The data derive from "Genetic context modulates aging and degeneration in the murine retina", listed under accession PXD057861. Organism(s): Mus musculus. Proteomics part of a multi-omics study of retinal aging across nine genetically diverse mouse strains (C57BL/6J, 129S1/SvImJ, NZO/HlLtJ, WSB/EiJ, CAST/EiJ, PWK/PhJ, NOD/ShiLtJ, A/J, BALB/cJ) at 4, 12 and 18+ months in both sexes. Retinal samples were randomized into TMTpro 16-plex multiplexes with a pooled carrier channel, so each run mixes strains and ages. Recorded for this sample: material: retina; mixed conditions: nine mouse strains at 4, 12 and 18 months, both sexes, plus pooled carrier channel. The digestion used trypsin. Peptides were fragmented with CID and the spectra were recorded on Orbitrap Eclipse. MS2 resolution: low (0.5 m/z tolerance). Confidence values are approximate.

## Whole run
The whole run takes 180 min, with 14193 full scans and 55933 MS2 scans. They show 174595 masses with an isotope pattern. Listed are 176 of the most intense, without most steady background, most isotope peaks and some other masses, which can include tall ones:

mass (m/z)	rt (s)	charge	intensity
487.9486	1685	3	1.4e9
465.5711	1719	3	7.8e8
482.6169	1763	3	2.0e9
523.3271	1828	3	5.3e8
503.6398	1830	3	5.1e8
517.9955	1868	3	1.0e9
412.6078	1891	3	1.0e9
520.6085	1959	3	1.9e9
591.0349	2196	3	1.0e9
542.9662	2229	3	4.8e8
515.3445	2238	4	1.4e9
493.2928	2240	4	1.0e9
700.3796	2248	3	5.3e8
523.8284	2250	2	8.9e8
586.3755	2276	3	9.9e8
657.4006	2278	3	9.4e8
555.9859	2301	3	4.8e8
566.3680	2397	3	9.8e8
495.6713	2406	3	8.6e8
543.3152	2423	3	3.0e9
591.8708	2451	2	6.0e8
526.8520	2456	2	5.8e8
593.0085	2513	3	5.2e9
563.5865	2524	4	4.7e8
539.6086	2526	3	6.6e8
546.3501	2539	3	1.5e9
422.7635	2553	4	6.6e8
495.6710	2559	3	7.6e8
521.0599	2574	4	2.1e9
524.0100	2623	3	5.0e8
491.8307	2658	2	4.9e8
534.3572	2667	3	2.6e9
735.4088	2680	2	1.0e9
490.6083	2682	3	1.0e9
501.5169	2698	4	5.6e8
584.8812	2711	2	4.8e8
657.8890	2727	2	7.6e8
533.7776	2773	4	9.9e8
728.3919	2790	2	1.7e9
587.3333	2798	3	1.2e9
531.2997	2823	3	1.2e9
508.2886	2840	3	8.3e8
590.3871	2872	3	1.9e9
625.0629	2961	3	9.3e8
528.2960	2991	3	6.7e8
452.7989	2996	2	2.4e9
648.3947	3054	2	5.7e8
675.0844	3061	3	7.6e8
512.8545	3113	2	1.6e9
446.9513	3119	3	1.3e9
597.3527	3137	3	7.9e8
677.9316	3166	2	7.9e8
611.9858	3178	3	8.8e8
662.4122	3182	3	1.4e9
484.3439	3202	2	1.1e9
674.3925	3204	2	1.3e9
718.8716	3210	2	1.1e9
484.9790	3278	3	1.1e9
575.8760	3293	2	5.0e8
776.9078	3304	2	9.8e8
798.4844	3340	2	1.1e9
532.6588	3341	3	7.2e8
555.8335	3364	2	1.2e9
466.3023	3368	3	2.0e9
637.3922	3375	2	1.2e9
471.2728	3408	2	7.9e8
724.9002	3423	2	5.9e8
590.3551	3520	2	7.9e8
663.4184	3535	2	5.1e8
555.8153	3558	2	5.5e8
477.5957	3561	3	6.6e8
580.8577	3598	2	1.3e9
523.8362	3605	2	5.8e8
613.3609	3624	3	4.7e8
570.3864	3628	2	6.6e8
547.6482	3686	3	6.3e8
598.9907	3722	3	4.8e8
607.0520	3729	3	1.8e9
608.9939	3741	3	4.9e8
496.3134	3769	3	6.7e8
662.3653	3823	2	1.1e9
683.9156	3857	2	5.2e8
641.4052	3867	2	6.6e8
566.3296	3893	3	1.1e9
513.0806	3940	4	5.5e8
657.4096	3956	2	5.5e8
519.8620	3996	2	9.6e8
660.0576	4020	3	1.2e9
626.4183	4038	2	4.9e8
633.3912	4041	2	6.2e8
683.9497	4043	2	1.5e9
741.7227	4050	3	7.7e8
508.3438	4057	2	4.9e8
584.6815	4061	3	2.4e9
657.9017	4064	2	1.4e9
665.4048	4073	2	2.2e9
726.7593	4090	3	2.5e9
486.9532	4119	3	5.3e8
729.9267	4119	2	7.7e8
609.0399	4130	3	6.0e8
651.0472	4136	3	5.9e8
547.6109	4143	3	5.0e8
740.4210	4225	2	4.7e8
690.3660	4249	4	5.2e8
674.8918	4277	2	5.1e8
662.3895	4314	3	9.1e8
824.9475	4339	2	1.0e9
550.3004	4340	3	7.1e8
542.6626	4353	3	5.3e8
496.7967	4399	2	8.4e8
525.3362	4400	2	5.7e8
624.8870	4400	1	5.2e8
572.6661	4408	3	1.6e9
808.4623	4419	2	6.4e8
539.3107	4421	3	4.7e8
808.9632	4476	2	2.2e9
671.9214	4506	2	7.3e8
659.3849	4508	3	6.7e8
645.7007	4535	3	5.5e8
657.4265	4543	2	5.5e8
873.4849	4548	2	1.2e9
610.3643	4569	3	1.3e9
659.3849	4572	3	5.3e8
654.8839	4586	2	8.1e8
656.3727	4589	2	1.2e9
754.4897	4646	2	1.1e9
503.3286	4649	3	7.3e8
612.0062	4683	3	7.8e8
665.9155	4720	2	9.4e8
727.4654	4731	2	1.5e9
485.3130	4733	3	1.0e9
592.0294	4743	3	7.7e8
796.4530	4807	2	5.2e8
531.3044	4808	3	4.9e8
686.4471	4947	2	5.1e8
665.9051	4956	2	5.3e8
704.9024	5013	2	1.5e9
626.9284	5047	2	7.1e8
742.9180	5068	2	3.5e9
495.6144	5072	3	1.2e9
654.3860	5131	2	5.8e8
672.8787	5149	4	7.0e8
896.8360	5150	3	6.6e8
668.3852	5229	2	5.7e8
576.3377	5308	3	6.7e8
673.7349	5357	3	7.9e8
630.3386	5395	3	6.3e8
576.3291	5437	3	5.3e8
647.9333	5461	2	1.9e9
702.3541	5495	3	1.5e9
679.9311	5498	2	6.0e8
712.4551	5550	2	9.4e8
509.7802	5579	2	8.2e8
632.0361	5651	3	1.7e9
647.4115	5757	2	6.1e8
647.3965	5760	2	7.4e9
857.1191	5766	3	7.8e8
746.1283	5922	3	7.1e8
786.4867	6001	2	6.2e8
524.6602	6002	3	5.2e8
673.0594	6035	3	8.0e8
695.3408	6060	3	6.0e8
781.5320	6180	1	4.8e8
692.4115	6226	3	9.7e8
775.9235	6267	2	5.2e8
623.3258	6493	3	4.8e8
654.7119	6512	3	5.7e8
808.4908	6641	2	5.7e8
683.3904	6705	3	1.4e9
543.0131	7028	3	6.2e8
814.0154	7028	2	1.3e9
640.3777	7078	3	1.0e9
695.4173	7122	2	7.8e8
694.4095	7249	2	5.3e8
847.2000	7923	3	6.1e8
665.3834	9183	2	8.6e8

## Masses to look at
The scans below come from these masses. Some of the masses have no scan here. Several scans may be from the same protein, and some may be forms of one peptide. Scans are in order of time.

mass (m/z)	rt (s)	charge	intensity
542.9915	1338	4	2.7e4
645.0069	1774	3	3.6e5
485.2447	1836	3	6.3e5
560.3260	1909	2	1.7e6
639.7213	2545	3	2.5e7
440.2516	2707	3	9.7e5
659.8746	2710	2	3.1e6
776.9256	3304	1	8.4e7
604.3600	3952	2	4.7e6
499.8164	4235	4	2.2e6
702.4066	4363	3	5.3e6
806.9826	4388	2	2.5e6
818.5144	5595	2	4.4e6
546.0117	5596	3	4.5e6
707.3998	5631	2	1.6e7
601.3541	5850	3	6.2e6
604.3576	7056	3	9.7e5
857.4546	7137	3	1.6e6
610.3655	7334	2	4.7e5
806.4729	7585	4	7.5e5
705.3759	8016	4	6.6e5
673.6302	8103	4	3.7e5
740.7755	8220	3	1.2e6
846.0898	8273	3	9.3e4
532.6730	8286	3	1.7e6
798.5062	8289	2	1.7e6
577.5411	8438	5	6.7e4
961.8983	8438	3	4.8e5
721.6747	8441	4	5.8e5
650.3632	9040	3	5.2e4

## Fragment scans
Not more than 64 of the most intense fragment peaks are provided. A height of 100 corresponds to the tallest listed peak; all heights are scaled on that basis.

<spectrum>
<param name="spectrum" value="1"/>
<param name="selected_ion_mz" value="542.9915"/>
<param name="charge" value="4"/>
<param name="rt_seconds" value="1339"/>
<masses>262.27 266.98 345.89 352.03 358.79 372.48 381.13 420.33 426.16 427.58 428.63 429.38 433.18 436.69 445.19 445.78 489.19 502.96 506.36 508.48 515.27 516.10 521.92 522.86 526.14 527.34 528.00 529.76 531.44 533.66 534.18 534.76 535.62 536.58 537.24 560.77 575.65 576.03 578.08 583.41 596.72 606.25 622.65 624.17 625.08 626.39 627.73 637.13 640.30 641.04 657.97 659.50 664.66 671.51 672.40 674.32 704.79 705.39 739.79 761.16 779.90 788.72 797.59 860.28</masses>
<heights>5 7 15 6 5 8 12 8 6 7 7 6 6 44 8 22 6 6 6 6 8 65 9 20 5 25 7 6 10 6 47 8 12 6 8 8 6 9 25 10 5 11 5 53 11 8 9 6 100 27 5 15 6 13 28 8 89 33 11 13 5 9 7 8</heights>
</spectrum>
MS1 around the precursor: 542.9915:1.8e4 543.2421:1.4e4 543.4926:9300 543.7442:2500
Marked peaks:
y2	262.27
y4	537.24
y5	624.17
y6	761.16
y13^2	739.79
y14^2	797.59
b1	420.33
b8^2	576.03
b9^2	640.30
b10^2	704.79
b11^3	516.10
b13^3	583.41
y5-18	606.25
b3-17	674.32
y5 isotope	625.08
Sequence: (+304.21)-DRDSEATAEEHSDC(+57.02)SR (99%)

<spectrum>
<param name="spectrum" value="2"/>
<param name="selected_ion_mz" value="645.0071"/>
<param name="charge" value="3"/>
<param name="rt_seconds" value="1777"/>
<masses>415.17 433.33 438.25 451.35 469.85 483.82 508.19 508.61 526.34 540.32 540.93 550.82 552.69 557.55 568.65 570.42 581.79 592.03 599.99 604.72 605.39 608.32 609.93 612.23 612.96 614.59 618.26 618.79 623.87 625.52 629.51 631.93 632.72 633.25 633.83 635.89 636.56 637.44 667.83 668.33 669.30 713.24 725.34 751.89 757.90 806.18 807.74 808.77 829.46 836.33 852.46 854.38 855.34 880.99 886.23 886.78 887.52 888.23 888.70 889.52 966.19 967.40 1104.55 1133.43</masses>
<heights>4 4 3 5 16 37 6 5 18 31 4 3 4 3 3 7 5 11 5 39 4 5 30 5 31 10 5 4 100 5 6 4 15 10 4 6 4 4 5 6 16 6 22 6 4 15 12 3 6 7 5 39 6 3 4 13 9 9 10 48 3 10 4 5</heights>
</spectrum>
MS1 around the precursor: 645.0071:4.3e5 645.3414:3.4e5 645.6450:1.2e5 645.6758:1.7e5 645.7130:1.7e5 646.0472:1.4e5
Marked peaks:
y1	451.35
y2	508.19
y3	668.33
y4	725.34
y5	854.38
y6	967.40
y7	1104.55
y8^2	632.72
b2	570.42
b3	669.30
b4	829.46
b5^2	483.82
b6^2	540.32
b7^2	604.72
y5 isotope	855.34
Sequence: (+304.21)-QHVC(+57.02)HIEGC(+57.02)GK(+304.21) (99%)

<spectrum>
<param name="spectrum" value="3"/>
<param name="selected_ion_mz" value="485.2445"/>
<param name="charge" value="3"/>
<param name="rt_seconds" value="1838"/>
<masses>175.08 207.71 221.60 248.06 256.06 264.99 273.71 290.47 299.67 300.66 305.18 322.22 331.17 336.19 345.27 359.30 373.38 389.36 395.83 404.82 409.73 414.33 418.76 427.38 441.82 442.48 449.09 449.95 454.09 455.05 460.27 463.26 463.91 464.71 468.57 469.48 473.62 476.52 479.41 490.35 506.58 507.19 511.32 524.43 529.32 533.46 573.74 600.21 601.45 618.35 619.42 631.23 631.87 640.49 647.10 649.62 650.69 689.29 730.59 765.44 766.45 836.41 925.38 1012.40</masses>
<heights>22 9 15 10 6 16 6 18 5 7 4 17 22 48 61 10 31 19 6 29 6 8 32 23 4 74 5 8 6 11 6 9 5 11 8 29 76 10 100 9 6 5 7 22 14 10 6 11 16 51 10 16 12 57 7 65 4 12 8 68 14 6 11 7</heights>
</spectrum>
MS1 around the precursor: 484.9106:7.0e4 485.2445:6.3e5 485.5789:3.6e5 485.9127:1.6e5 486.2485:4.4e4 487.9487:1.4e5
Marked peaks:
y1	175.08
y3	389.36
y4	490.35
y5	618.35
y6	765.44
y7	925.38
y7^2	463.26
y8	1012.40
b1	442.48
b1^2	221.60
b2	529.32
b3	689.29
b3^2	345.27
b4	836.41
b4^2	418.76
b6^2	533.46
b8^2	640.49
y5-18^2	300.66
b2-18	511.32
b4-18^2	409.73
b6-18^2	524.43
a1	414.33
precursor-18^3	479.41
y5 isotope	619.42
y6 isotope	766.45
Sequence: (+304.21)-HSC(+57.02)FQTVDR (99%)

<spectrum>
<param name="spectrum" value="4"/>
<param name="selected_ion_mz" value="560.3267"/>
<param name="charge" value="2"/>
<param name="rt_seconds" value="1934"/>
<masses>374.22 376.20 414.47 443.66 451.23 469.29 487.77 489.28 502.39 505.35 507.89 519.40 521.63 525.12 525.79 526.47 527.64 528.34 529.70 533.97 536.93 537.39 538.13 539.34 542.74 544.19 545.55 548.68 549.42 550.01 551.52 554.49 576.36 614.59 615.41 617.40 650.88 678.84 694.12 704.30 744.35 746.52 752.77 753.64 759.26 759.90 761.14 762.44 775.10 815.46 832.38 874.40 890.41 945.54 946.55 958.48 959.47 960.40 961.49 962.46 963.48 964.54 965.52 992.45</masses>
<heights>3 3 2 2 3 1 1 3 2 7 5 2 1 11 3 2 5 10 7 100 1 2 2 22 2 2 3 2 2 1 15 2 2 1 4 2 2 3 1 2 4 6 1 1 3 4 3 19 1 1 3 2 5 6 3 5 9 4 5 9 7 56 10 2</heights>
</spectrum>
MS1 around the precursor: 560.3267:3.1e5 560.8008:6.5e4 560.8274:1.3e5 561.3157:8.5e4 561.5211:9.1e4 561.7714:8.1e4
Marked peaks:
y5	615.41
y6	744.35
b1	376.20
b2	505.35
b4	704.30
b5	832.38
b6	945.54
precursor-18^2	551.52
b6 isotope	946.55
Sequence: (+304.21)-AEAQQLR (85%)

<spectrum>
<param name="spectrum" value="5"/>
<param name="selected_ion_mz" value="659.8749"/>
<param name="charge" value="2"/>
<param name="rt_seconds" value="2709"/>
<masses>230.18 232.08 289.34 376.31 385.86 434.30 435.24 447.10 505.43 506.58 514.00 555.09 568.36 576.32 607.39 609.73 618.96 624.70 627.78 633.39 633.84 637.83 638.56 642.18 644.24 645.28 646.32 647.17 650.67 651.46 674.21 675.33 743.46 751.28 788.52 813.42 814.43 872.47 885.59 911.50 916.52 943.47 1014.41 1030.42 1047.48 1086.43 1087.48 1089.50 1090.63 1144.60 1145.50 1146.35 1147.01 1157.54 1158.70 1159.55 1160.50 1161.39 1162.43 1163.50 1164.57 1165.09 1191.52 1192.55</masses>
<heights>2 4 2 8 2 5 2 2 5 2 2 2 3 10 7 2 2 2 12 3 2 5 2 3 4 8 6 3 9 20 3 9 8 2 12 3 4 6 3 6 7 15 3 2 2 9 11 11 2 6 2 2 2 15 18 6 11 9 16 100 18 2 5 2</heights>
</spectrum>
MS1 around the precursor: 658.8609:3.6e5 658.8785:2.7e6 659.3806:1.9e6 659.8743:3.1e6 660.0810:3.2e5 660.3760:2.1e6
Marked peaks:
y5	644.24
y6	743.46
y7	872.47
y8	943.47
b1	376.31
b3	576.32
b4	675.33
b5	788.52
b6	916.52
b8	1144.60
precursor-18^2	650.67
b8 isotope	1145.50
Sequence: (+304.21)-AAEVLQNNR (99%)

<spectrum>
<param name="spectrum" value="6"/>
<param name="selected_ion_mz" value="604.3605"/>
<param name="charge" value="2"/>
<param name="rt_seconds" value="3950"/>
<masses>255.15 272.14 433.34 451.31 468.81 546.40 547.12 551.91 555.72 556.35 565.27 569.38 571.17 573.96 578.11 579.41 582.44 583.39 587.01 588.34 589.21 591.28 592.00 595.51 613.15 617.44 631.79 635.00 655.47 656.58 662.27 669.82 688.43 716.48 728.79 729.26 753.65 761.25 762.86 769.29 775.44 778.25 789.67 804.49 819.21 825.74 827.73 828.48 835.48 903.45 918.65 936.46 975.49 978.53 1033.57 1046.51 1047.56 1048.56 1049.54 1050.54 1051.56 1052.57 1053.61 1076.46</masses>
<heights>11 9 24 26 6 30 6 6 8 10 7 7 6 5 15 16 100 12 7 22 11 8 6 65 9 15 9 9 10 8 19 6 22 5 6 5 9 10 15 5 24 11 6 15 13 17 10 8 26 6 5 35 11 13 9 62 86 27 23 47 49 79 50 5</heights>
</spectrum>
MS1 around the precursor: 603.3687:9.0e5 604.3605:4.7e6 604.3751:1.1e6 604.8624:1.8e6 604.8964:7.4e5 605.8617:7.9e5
Marked peaks:
y2	272.14
y5	591.28
y6	662.27
y7	775.44
b1	433.34
b2	546.40
b3	617.44
b4	688.43
b5	835.48
b6	936.46
b7	1033.57
y2-17	255.15
b6-18	918.65
precursor-18^2	595.51
Sequence: (+304.21)-QLAAFTPR (99%)

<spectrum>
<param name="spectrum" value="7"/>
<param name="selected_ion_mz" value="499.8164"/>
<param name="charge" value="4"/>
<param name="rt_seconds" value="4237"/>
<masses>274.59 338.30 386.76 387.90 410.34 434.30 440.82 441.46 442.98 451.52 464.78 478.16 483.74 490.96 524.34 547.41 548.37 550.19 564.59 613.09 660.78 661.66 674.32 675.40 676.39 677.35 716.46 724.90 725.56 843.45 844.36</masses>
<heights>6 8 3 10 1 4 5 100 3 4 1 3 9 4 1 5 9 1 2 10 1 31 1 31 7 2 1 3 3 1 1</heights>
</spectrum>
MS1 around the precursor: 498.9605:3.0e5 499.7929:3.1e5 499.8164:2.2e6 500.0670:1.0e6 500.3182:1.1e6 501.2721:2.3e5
Marked peaks:
y2	548.37
y3^2	490.96
y4^2	564.59
y5^2	613.09
y6^2	661.66
y6^3	441.46
b1	434.30
b2	547.41
b3	675.40
b4^2	386.76
b7^2	724.90
b3 isotope	676.39
Sequence: (+304.21)-EIQPPFK(+304.21)PK(+304.21) (99%)

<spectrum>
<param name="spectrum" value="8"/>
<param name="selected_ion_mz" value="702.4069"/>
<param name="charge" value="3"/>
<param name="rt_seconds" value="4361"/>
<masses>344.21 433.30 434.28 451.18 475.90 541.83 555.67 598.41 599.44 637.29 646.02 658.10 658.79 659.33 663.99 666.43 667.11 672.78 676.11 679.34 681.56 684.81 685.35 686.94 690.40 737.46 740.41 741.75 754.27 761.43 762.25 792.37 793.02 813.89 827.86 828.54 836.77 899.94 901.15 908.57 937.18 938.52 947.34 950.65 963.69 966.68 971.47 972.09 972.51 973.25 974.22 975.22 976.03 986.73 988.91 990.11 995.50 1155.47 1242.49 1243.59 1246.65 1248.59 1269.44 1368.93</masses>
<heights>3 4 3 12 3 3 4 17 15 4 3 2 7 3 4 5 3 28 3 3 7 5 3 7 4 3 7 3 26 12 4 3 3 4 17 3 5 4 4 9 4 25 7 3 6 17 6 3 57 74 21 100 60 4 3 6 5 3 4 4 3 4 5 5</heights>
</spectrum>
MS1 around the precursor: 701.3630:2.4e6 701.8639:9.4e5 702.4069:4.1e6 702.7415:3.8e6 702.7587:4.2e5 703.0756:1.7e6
Marked peaks:
y1	451.18
y2	598.41
y3	761.43
y4	908.57
y5	995.50
y6	1155.47
y8^2	684.81
b1	737.46
b2	836.77
b3	950.65
b6^2	672.78
b7^2	754.27
b8^2	827.86
y1-18	433.30
y3 isotope	762.25
Sequence: (+304.21)-K(+304.21)VNC(+57.02)SFYFK(+304.21) (99%)

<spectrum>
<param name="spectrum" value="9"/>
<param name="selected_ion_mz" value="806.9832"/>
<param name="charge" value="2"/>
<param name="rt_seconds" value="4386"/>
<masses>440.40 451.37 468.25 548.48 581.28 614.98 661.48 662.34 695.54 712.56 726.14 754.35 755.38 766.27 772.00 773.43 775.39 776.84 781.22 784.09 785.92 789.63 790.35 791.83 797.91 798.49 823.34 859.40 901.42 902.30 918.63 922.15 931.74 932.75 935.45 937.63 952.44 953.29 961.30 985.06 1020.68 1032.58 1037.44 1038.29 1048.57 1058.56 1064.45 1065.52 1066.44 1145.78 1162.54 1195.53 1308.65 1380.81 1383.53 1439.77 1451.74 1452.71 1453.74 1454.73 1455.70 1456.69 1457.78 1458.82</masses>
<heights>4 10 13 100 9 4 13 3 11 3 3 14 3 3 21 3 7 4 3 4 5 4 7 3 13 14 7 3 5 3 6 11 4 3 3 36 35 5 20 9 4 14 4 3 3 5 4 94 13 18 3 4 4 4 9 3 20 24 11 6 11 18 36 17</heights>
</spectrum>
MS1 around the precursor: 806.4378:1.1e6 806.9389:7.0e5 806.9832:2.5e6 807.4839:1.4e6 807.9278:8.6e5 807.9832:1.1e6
Marked peaks:
y1	451.37
y2	548.48
y3	661.48
y5	918.63
y6	1032.58
y7	1145.78
b1	468.25
b2	581.28
b3	695.54
b4	823.34
b5	952.44
b6	1065.52
b7	1162.54
y4-17	773.43
b5-17	935.45
b6-17	1048.57
a1	440.40
precursor-18^2	797.91
y3 isotope	662.34
b5 isotope	953.29
b6 isotope	1066.44
Sequence: (+304.21)-YLNQELPK(+304.21) (99%)

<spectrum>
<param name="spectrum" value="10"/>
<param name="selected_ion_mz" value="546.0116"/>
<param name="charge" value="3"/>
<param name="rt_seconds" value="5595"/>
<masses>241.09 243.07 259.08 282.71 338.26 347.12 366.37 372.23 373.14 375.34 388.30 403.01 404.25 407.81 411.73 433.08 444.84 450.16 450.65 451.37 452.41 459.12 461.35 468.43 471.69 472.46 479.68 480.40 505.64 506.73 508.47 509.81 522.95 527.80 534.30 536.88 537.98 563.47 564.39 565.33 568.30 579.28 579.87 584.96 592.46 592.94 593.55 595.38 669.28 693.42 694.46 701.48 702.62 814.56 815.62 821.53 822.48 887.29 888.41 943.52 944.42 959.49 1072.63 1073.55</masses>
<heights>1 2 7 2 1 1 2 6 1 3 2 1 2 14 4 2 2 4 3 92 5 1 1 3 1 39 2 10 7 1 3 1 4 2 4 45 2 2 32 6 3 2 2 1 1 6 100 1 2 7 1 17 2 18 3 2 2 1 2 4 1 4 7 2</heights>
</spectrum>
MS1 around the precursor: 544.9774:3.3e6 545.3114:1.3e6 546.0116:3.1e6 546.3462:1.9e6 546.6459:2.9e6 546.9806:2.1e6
Marked peaks:
y1	451.37
y2	564.39
y3	693.42
y4^2	411.73
y5^2	468.43
b4	701.48
b5	814.56
b5^2	407.81
b6	943.52
b6^2	472.46
b7	1072.63
b7^2	536.88
b8^2	593.55
y1 isotope	452.41
y2 isotope	565.33
y3 isotope	694.46
b4 isotope	702.62
b5 isotope	815.62
b6 isotope	944.42
b7 isotope	1073.55
Sequence: (+304.21)-VTPVLEEIK(+304.21) (99%)

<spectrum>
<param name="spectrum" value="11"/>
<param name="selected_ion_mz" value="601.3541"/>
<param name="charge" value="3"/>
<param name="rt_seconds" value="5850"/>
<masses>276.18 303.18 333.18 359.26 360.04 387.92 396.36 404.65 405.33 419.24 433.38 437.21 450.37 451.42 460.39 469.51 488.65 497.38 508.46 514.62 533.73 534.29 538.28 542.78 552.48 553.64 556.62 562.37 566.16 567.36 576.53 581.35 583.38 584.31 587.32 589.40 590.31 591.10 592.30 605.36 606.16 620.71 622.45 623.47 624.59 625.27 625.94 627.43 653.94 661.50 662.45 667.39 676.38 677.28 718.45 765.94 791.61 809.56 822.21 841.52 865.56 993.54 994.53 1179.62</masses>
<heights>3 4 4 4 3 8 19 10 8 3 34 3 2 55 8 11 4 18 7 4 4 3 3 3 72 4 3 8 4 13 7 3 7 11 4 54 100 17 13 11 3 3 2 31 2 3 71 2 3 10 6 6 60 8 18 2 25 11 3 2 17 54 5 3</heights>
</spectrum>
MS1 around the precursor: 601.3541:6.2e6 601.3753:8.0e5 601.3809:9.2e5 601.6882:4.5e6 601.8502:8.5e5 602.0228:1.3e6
Marked peaks:
y1	451.42
y2	552.48
y3	623.47
y4	809.56
y4^2	405.33
y5^2	469.51
y6^2	542.78
b4	661.50
b5	718.45
b6	865.56
b7	993.54
b7^2	497.38
b8	1179.62
b9^2	625.94
b10^2	676.38
y3-18	605.36
y4-18	791.61
y5-18^2	460.39
b8-18^2	581.35
b10-18^2	667.39
b6^2 or y1-18	433.38
b8^2 or b3	590.31
y2 isotope	553.64
y3-18 isotope	606.16
y3 isotope	624.59
b7 isotope	994.53
Sequence: (+304.21)-SVVAGFQWATK(+304.21) (99%)

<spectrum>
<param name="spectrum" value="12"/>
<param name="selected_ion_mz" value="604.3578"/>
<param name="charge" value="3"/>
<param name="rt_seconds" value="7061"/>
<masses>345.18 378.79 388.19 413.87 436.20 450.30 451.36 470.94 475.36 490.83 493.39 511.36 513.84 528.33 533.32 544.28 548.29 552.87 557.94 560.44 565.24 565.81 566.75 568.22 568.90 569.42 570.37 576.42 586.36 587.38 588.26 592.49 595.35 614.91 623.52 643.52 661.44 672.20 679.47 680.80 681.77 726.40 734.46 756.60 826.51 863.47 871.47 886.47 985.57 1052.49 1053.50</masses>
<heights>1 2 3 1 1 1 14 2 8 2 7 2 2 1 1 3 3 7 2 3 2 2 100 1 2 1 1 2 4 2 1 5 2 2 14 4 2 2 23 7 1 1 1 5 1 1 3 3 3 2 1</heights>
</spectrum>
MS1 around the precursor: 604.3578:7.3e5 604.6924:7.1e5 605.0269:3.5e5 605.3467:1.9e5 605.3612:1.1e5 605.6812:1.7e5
Marked peaks:
y1	451.36
y3	679.47
b2	475.36
b4	643.52
b5	756.60
b6	871.47
b7	985.57
b7^2	493.39
b8^2	566.75
b9^2	623.52
y2-18	548.29
y3-18	661.44
b8-18^2	557.94
Sequence: (+304.21)-GIPALDNFLDK(+304.21) (99%)

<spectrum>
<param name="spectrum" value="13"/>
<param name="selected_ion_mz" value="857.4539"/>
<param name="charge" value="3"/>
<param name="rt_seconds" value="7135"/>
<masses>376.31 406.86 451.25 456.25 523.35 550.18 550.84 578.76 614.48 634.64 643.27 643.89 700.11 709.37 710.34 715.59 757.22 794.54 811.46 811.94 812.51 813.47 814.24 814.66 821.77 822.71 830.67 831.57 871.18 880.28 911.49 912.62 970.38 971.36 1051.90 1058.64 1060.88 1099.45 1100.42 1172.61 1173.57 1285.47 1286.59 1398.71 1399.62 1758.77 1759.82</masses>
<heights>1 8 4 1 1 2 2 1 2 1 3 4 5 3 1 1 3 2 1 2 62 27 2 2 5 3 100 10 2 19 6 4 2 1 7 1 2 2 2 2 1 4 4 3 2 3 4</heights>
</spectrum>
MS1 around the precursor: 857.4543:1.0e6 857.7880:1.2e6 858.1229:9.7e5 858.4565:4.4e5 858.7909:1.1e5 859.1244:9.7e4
Marked peaks:
y1	451.25
y4	812.51
y4^2	406.86
y5	911.49
y7	1172.61
b2	523.35
b4	709.37
b6	970.38
b7	1099.45
b9	1285.47
b10	1398.71
b10^2	700.11
b12^2	830.67
b13	1758.77
b13^2	880.28
y4-18	794.54
b4 isotope	710.34
y4 isotope	813.47
y5 isotope	912.62
b6 isotope	971.36
y7 isotope	1173.57
b10 isotope	1399.62
b13 isotope	1759.82
Sequence: (+304.21)-AFADFNEGEINFVPTYK(+304.21) (99%)

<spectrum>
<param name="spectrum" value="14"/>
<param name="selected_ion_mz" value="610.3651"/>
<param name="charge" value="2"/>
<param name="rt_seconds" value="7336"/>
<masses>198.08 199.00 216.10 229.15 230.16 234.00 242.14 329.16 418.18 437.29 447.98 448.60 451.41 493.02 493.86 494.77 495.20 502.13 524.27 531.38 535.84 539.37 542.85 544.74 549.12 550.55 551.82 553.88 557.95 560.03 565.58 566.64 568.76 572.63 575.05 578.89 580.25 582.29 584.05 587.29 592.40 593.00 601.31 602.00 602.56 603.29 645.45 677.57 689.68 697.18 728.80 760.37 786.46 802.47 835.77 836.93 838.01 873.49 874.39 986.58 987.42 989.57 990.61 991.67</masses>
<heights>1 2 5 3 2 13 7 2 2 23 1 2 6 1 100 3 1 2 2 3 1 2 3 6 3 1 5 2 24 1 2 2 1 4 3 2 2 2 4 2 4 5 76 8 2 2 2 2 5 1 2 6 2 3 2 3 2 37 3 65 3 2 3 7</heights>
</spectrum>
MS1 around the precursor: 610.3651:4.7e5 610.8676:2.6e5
Marked peaks:
y2	234.00
y7	802.47
b2	531.38
b4	760.37
b5	873.49
b6	986.58
y2-18	216.10
y3-18	329.16
precursor-18^2	601.31
b5 isotope	874.39
b6 isotope	987.42
Sequence: (+304.21)-IINDLLQS (99%)

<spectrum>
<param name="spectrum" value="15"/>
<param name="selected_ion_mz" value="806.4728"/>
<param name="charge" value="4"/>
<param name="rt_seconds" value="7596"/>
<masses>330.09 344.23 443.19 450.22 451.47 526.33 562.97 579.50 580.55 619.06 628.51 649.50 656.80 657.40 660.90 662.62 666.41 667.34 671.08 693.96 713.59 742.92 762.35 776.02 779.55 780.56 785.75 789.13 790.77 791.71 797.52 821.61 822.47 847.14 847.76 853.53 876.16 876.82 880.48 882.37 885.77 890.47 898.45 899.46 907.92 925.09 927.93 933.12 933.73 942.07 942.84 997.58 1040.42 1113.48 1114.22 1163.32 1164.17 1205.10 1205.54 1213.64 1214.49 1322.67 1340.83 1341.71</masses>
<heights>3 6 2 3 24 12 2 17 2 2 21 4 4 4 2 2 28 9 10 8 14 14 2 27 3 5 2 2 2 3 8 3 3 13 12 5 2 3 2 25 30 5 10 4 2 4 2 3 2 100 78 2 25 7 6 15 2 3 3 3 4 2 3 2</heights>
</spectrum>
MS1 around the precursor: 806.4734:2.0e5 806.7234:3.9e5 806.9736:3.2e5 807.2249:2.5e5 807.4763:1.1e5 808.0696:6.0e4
Marked peaks:
y1	451.47
y2	579.50
y3	666.41
y4	797.52
y5	898.45
y6	997.58
y9	1340.83
y9^2	671.08
y11^2	791.71
b4^2	526.33
b7^2	713.59
b9^2	821.61
b10^2	885.77
b11^2	942.07
b13^2	1040.42
b15^2	1163.32
y3-17	649.50
y4-18	779.55
y4-17	780.56
y5-18	880.48
y2 isotope	580.55
y3 isotope	667.34
y9 isotope	1341.71
Sequence: (+304.21)-VK(+304.21)DVYVITDQIPVFVTMSQK(+304.21) (99%)

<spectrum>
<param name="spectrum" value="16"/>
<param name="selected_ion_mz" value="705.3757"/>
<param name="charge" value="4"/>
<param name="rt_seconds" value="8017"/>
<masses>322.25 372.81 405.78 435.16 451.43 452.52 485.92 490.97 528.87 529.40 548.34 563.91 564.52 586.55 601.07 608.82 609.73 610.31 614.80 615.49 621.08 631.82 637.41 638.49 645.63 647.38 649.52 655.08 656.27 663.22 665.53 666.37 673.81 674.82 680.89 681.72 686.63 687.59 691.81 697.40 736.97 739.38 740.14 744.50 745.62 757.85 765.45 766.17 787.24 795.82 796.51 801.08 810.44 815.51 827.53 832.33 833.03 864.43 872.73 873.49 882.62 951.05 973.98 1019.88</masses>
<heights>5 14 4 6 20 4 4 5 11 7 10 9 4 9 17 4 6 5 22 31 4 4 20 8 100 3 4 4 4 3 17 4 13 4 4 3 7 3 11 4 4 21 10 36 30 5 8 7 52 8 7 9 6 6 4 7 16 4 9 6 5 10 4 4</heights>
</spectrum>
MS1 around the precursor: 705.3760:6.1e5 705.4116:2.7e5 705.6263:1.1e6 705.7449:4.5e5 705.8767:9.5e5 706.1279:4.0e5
Marked peaks:
y2	322.25
y4	548.34
y5	647.38
y6	744.50
y6^2	372.81
y7	872.73
y9^2	528.87
y10^2	586.55
y11^2	614.80
y12^2	665.53
y14^2	765.45
y15^2	801.08
b4	697.40
b5	810.44
b9^2	645.63
b12-18^2	787.24
Sequence: (+304.21)-SAYALC(+57.02)TFALSTGDPSQPVLLFR (99%)

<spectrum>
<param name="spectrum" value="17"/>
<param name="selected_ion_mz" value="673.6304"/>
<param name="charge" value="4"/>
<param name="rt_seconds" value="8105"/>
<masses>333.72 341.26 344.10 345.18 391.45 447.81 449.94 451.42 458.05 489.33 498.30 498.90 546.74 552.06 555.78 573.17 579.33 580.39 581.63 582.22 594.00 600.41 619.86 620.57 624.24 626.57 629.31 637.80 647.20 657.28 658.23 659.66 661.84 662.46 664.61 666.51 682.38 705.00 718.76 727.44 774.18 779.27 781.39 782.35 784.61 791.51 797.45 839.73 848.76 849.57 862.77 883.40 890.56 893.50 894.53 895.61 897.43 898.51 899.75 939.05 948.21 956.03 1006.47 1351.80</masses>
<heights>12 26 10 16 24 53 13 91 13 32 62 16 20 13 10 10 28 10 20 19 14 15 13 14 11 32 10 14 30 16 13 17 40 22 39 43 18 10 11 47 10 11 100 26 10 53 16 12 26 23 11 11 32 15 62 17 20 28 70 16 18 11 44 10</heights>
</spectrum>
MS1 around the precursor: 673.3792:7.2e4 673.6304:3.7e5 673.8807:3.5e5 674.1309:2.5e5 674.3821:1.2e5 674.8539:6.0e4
Relative to scan 15, the neutral mass is about 531.37 Da lighter. Shared peaks include that scan's y1, y2, y3, y4, y5 and y11^2. Shifted by that mass, divided by the ion's charge: scan 15's b15^2 to 897.43 (b13^2 here).
Marked peaks:
y1	451.42
y2	579.33
y3	666.51
y3^2	333.72
y4	797.45
y5	898.51
y5^2	449.94
y10^2	727.44
y11^2	791.51
y13^2	899.75
y14^2	956.03
b3	682.38
b4	781.39
b5	894.53
b9	1351.80
b13^2	897.43
b14^2	948.21
b14-18^2	939.05
y2 isotope	580.39
b4 isotope	782.35
b5 isotope	895.61
Sequence: (+304.21)-DVYVITDQIPVFVTMSQK(+304.21) (99%)

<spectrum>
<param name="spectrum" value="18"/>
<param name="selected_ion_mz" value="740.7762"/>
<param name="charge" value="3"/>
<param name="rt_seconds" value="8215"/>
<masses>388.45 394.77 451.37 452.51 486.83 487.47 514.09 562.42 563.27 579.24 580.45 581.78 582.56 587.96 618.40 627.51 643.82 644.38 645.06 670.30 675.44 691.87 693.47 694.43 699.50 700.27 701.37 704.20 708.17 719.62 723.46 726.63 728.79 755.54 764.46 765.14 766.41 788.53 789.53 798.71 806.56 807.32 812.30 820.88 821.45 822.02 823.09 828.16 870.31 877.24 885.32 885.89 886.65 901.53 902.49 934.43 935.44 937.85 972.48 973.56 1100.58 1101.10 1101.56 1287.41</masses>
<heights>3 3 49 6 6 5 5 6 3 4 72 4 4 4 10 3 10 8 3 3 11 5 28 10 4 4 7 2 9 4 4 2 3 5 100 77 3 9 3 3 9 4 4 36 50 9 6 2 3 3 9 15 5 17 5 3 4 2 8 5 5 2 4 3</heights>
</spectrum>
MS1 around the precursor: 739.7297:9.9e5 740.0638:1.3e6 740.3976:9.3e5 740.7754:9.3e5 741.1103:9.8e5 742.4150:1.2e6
Marked peaks:
y1	451.37
y2	580.45
y3	693.47
y4	806.56
b3	675.44
b4	788.53
b5	901.53
b9^2	643.82
b11^2	764.46
b12^2	821.45
b13^2	885.89
y2-18	562.42
b10^2 or y10-18^2	708.17
y1 isotope	452.51
y2-18 isotope	563.27
y3 isotope	694.43
b5 isotope	902.49
Sequence: (+304.21)-IEQIIAQGEQLIEK(+304.21) (99%)

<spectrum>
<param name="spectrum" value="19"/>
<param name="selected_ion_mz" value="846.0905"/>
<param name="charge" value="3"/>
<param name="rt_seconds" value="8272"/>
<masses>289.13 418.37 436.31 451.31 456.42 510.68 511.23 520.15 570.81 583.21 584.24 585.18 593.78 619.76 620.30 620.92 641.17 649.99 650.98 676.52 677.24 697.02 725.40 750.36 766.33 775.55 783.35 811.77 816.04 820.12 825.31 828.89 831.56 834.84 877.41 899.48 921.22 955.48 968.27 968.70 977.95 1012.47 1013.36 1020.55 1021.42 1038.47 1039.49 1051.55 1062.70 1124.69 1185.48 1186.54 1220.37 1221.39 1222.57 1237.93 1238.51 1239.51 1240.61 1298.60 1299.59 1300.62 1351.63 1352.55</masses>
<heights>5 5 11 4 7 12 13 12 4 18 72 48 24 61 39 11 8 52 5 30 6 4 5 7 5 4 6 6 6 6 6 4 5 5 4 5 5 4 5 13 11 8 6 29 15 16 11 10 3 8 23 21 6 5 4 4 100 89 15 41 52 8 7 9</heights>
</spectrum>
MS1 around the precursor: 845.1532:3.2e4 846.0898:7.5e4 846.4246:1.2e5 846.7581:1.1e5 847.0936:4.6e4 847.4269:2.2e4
Marked peaks:
y2	289.13
y3	436.31
y4	583.21
y6	783.35
y8	1012.47
y10	1238.51
y10^2	619.76
y11	1351.63
y11^2	676.52
b1	418.37
b3	725.40
b6	1038.47
b7	1185.48
b8	1298.60
b8^2	649.99
b12^2	877.41
b16^2	1124.69
y6-17	766.33
b14-18^2	968.70
b6 isotope	1039.49
b7 isotope	1186.54
y10 isotope	1239.51
Sequence: (+304.21)-LFC(+57.02)DPTFLPENDSLFFNR (99%)

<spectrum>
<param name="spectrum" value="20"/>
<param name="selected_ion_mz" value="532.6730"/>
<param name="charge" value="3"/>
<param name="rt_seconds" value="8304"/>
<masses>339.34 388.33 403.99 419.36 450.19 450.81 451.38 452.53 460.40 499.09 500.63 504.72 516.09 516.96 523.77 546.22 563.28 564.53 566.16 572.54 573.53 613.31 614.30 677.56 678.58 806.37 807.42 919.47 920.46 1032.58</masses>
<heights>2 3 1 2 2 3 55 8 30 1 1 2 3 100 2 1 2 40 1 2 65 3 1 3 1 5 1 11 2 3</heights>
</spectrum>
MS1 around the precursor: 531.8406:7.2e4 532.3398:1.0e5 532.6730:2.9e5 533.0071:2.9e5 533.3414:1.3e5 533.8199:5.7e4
Marked peaks:
y1	451.38
y2	564.53
y3	677.56
b4	806.37
b5	919.47
b5^2	460.40
b6	1032.58
b6^2	516.96
b7^2	573.53
y1 isotope	452.53
y3 isotope	678.58
b4 isotope	807.42
b5 isotope	920.46
Sequence: (+304.21)-SIWDLLLK(+304.21) (90%) or (+304.21)-FLQPELIK(+304.21) (10%)
The fragments do not clearly separate these candidates.

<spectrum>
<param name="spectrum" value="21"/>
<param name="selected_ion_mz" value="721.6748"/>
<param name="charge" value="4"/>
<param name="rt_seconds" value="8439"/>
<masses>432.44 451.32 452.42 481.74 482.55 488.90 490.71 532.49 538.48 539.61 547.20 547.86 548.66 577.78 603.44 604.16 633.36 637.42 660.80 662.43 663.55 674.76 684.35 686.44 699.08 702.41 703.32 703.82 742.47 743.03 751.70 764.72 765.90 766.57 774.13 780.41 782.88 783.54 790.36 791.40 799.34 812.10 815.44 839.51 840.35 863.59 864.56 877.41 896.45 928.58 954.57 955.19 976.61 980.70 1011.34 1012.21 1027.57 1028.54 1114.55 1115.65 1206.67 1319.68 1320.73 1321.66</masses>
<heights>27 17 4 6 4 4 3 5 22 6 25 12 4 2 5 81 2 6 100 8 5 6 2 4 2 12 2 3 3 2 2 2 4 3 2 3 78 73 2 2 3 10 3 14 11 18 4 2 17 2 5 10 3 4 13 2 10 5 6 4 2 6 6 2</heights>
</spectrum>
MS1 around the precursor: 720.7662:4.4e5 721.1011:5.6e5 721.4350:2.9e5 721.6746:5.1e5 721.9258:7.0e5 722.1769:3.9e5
Marked peaks:
y1	451.32
y3	637.42
y4	766.57
y5	863.59
y5^2	432.44
y6	976.61
y6^2	488.90
y12^2	782.88
y13^2	839.51
b3	532.49
b7	980.70
b9	1206.67
b9^2	604.16
b10	1319.68
b10^2	660.80
b16^2	954.57
b17^2	1011.34
a5	702.41
y2 or y7^2	538.48
y1 isotope	452.42
y5 isotope	864.56
Sequence: (+304.21)-AGVPTSYLLIPAASYVLPEVSK(+304.21) (99%)

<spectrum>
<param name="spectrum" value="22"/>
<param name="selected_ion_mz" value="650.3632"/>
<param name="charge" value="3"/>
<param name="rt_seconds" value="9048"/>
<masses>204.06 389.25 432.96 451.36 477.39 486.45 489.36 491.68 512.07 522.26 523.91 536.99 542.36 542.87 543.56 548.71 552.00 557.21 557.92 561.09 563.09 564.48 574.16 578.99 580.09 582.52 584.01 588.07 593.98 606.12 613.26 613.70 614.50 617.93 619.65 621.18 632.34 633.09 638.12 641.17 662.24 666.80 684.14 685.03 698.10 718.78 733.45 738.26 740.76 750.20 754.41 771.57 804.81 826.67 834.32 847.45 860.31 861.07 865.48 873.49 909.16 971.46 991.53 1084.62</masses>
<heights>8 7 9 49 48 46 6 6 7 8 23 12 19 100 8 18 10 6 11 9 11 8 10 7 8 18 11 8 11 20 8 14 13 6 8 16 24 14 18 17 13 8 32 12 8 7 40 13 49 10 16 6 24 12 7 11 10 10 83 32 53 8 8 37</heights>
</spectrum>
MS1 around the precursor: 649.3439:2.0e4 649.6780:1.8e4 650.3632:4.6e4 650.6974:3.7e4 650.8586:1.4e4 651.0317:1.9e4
Marked peaks:
y2	204.06
y9	865.48
b4	771.57
b6	971.46
b6^2	486.45
b7	1084.62
b7^2	542.87
b10^2	684.14
b14^2	873.49
b15^2	909.16
y6 or b8-18^2	582.52
Sequence: (+304.21)-TFFASLLPEGPPALAN (90%)

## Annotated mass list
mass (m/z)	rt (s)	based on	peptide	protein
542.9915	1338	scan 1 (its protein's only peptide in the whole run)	(+304.21)-DRDSEATAEEHSDC(+57.02)SR	Cep97 (rests on one peptide)
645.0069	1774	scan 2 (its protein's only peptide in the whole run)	(+304.21)-QHVC(+57.02)HIEGC(+57.02)GK(+304.21)	Sp4 (rests on one peptide)
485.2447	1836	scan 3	(+304.21)-HSC(+57.02)FQTVDR	Prkca
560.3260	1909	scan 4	(+304.21)-AEAQQLR	-
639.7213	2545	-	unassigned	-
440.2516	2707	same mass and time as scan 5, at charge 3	(+304.21)-AAEVLQNNR	Ube2m
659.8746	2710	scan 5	(+304.21)-AAEVLQNNR	Ube2m
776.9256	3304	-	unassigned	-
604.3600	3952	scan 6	(+304.21)-QLAAFTPR	Tmem201
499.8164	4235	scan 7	(+304.21)-EIQPPFK(+304.21)PK(+304.21)	Prkca
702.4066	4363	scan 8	(+304.21)-K(+304.21)VNC(+57.02)SFYFK(+304.21)	U2af1 (or a close relative)
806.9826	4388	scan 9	(+304.21)-YLNQELPK(+304.21)	Prom1
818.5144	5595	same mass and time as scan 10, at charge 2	(+304.21)-VTPVLEEIK(+304.21)	Prom1
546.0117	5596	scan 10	(+304.21)-VTPVLEEIK(+304.21)	Prom1
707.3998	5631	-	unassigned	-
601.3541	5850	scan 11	(+304.21)-SVVAGFQWATK(+304.21)	Eef2
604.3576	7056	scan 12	(+304.21)-GIPALDNFLDK(+304.21)	Eef2
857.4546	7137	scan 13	(+304.21)-AFADFNEGEINFVPTYK(+304.21)	Ocrl
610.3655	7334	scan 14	(+304.21)-IINDLLQS	Khsrp
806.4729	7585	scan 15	(+304.21)-VK(+304.21)DVYVITDQIPVFVTMSQK(+304.21)	Gpnmb
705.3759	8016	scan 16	(+304.21)-SAYALC(+57.02)TFALSTGDPSQPVLLFR	Itpa
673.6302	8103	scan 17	(+304.21)-DVYVITDQIPVFVTMSQK(+304.21)	Gpnmb
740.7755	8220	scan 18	(+304.21)-IEQIIAQGEQLIEK(+304.21)	Syne1
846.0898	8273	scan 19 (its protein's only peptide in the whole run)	(+304.21)-LFC(+57.02)DPTFLPENDSLFFNR	Capn6 (rests on one peptide)
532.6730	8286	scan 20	(+304.21)-SIWDLLLK(+304.21)	Abca4 (or a close relative)
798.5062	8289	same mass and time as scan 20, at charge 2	(+304.21)-SIWDLLLK(+304.21)	Abca4 (or a close relative)
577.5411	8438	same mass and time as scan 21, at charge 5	(+304.21)-AGVPTSYLLIPAASYVLPEVSK(+304.21)	Eif2b4
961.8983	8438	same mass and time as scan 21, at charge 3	(+304.21)-AGVPTSYLLIPAASYVLPEVSK(+304.21)	Eif2b4
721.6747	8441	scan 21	(+304.21)-AGVPTSYLLIPAASYVLPEVSK(+304.21)	Eif2b4
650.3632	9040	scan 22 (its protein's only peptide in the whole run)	(+304.21)-TFFASLLPEGPPALAN	Herpud1 (rests on one peptide)

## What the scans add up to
- Scans 3 and 7: 2 peptides of Protein kinase C alpha type (Prkca, P20444). These scans cover residues 404-412 and 609-617 of its 672 residues.
- Scans 9 and 10: 2 peptides of Prominin-1 (Prom1, O54990). These scans cover residues 250-258 and 420-427 of its 867 residues.
- Scans 11 and 12: 2 peptides of Elongation factor 2 (Eef2, P58252). These scans cover residues 678-688 and 847-857 of its 858 residues.
- Scans 15 and 17: 2 peptides of Transmembrane glycoprotein NMB (Gpnmb, Q99P91). These scans cover residues 226-245 of its 574 residues.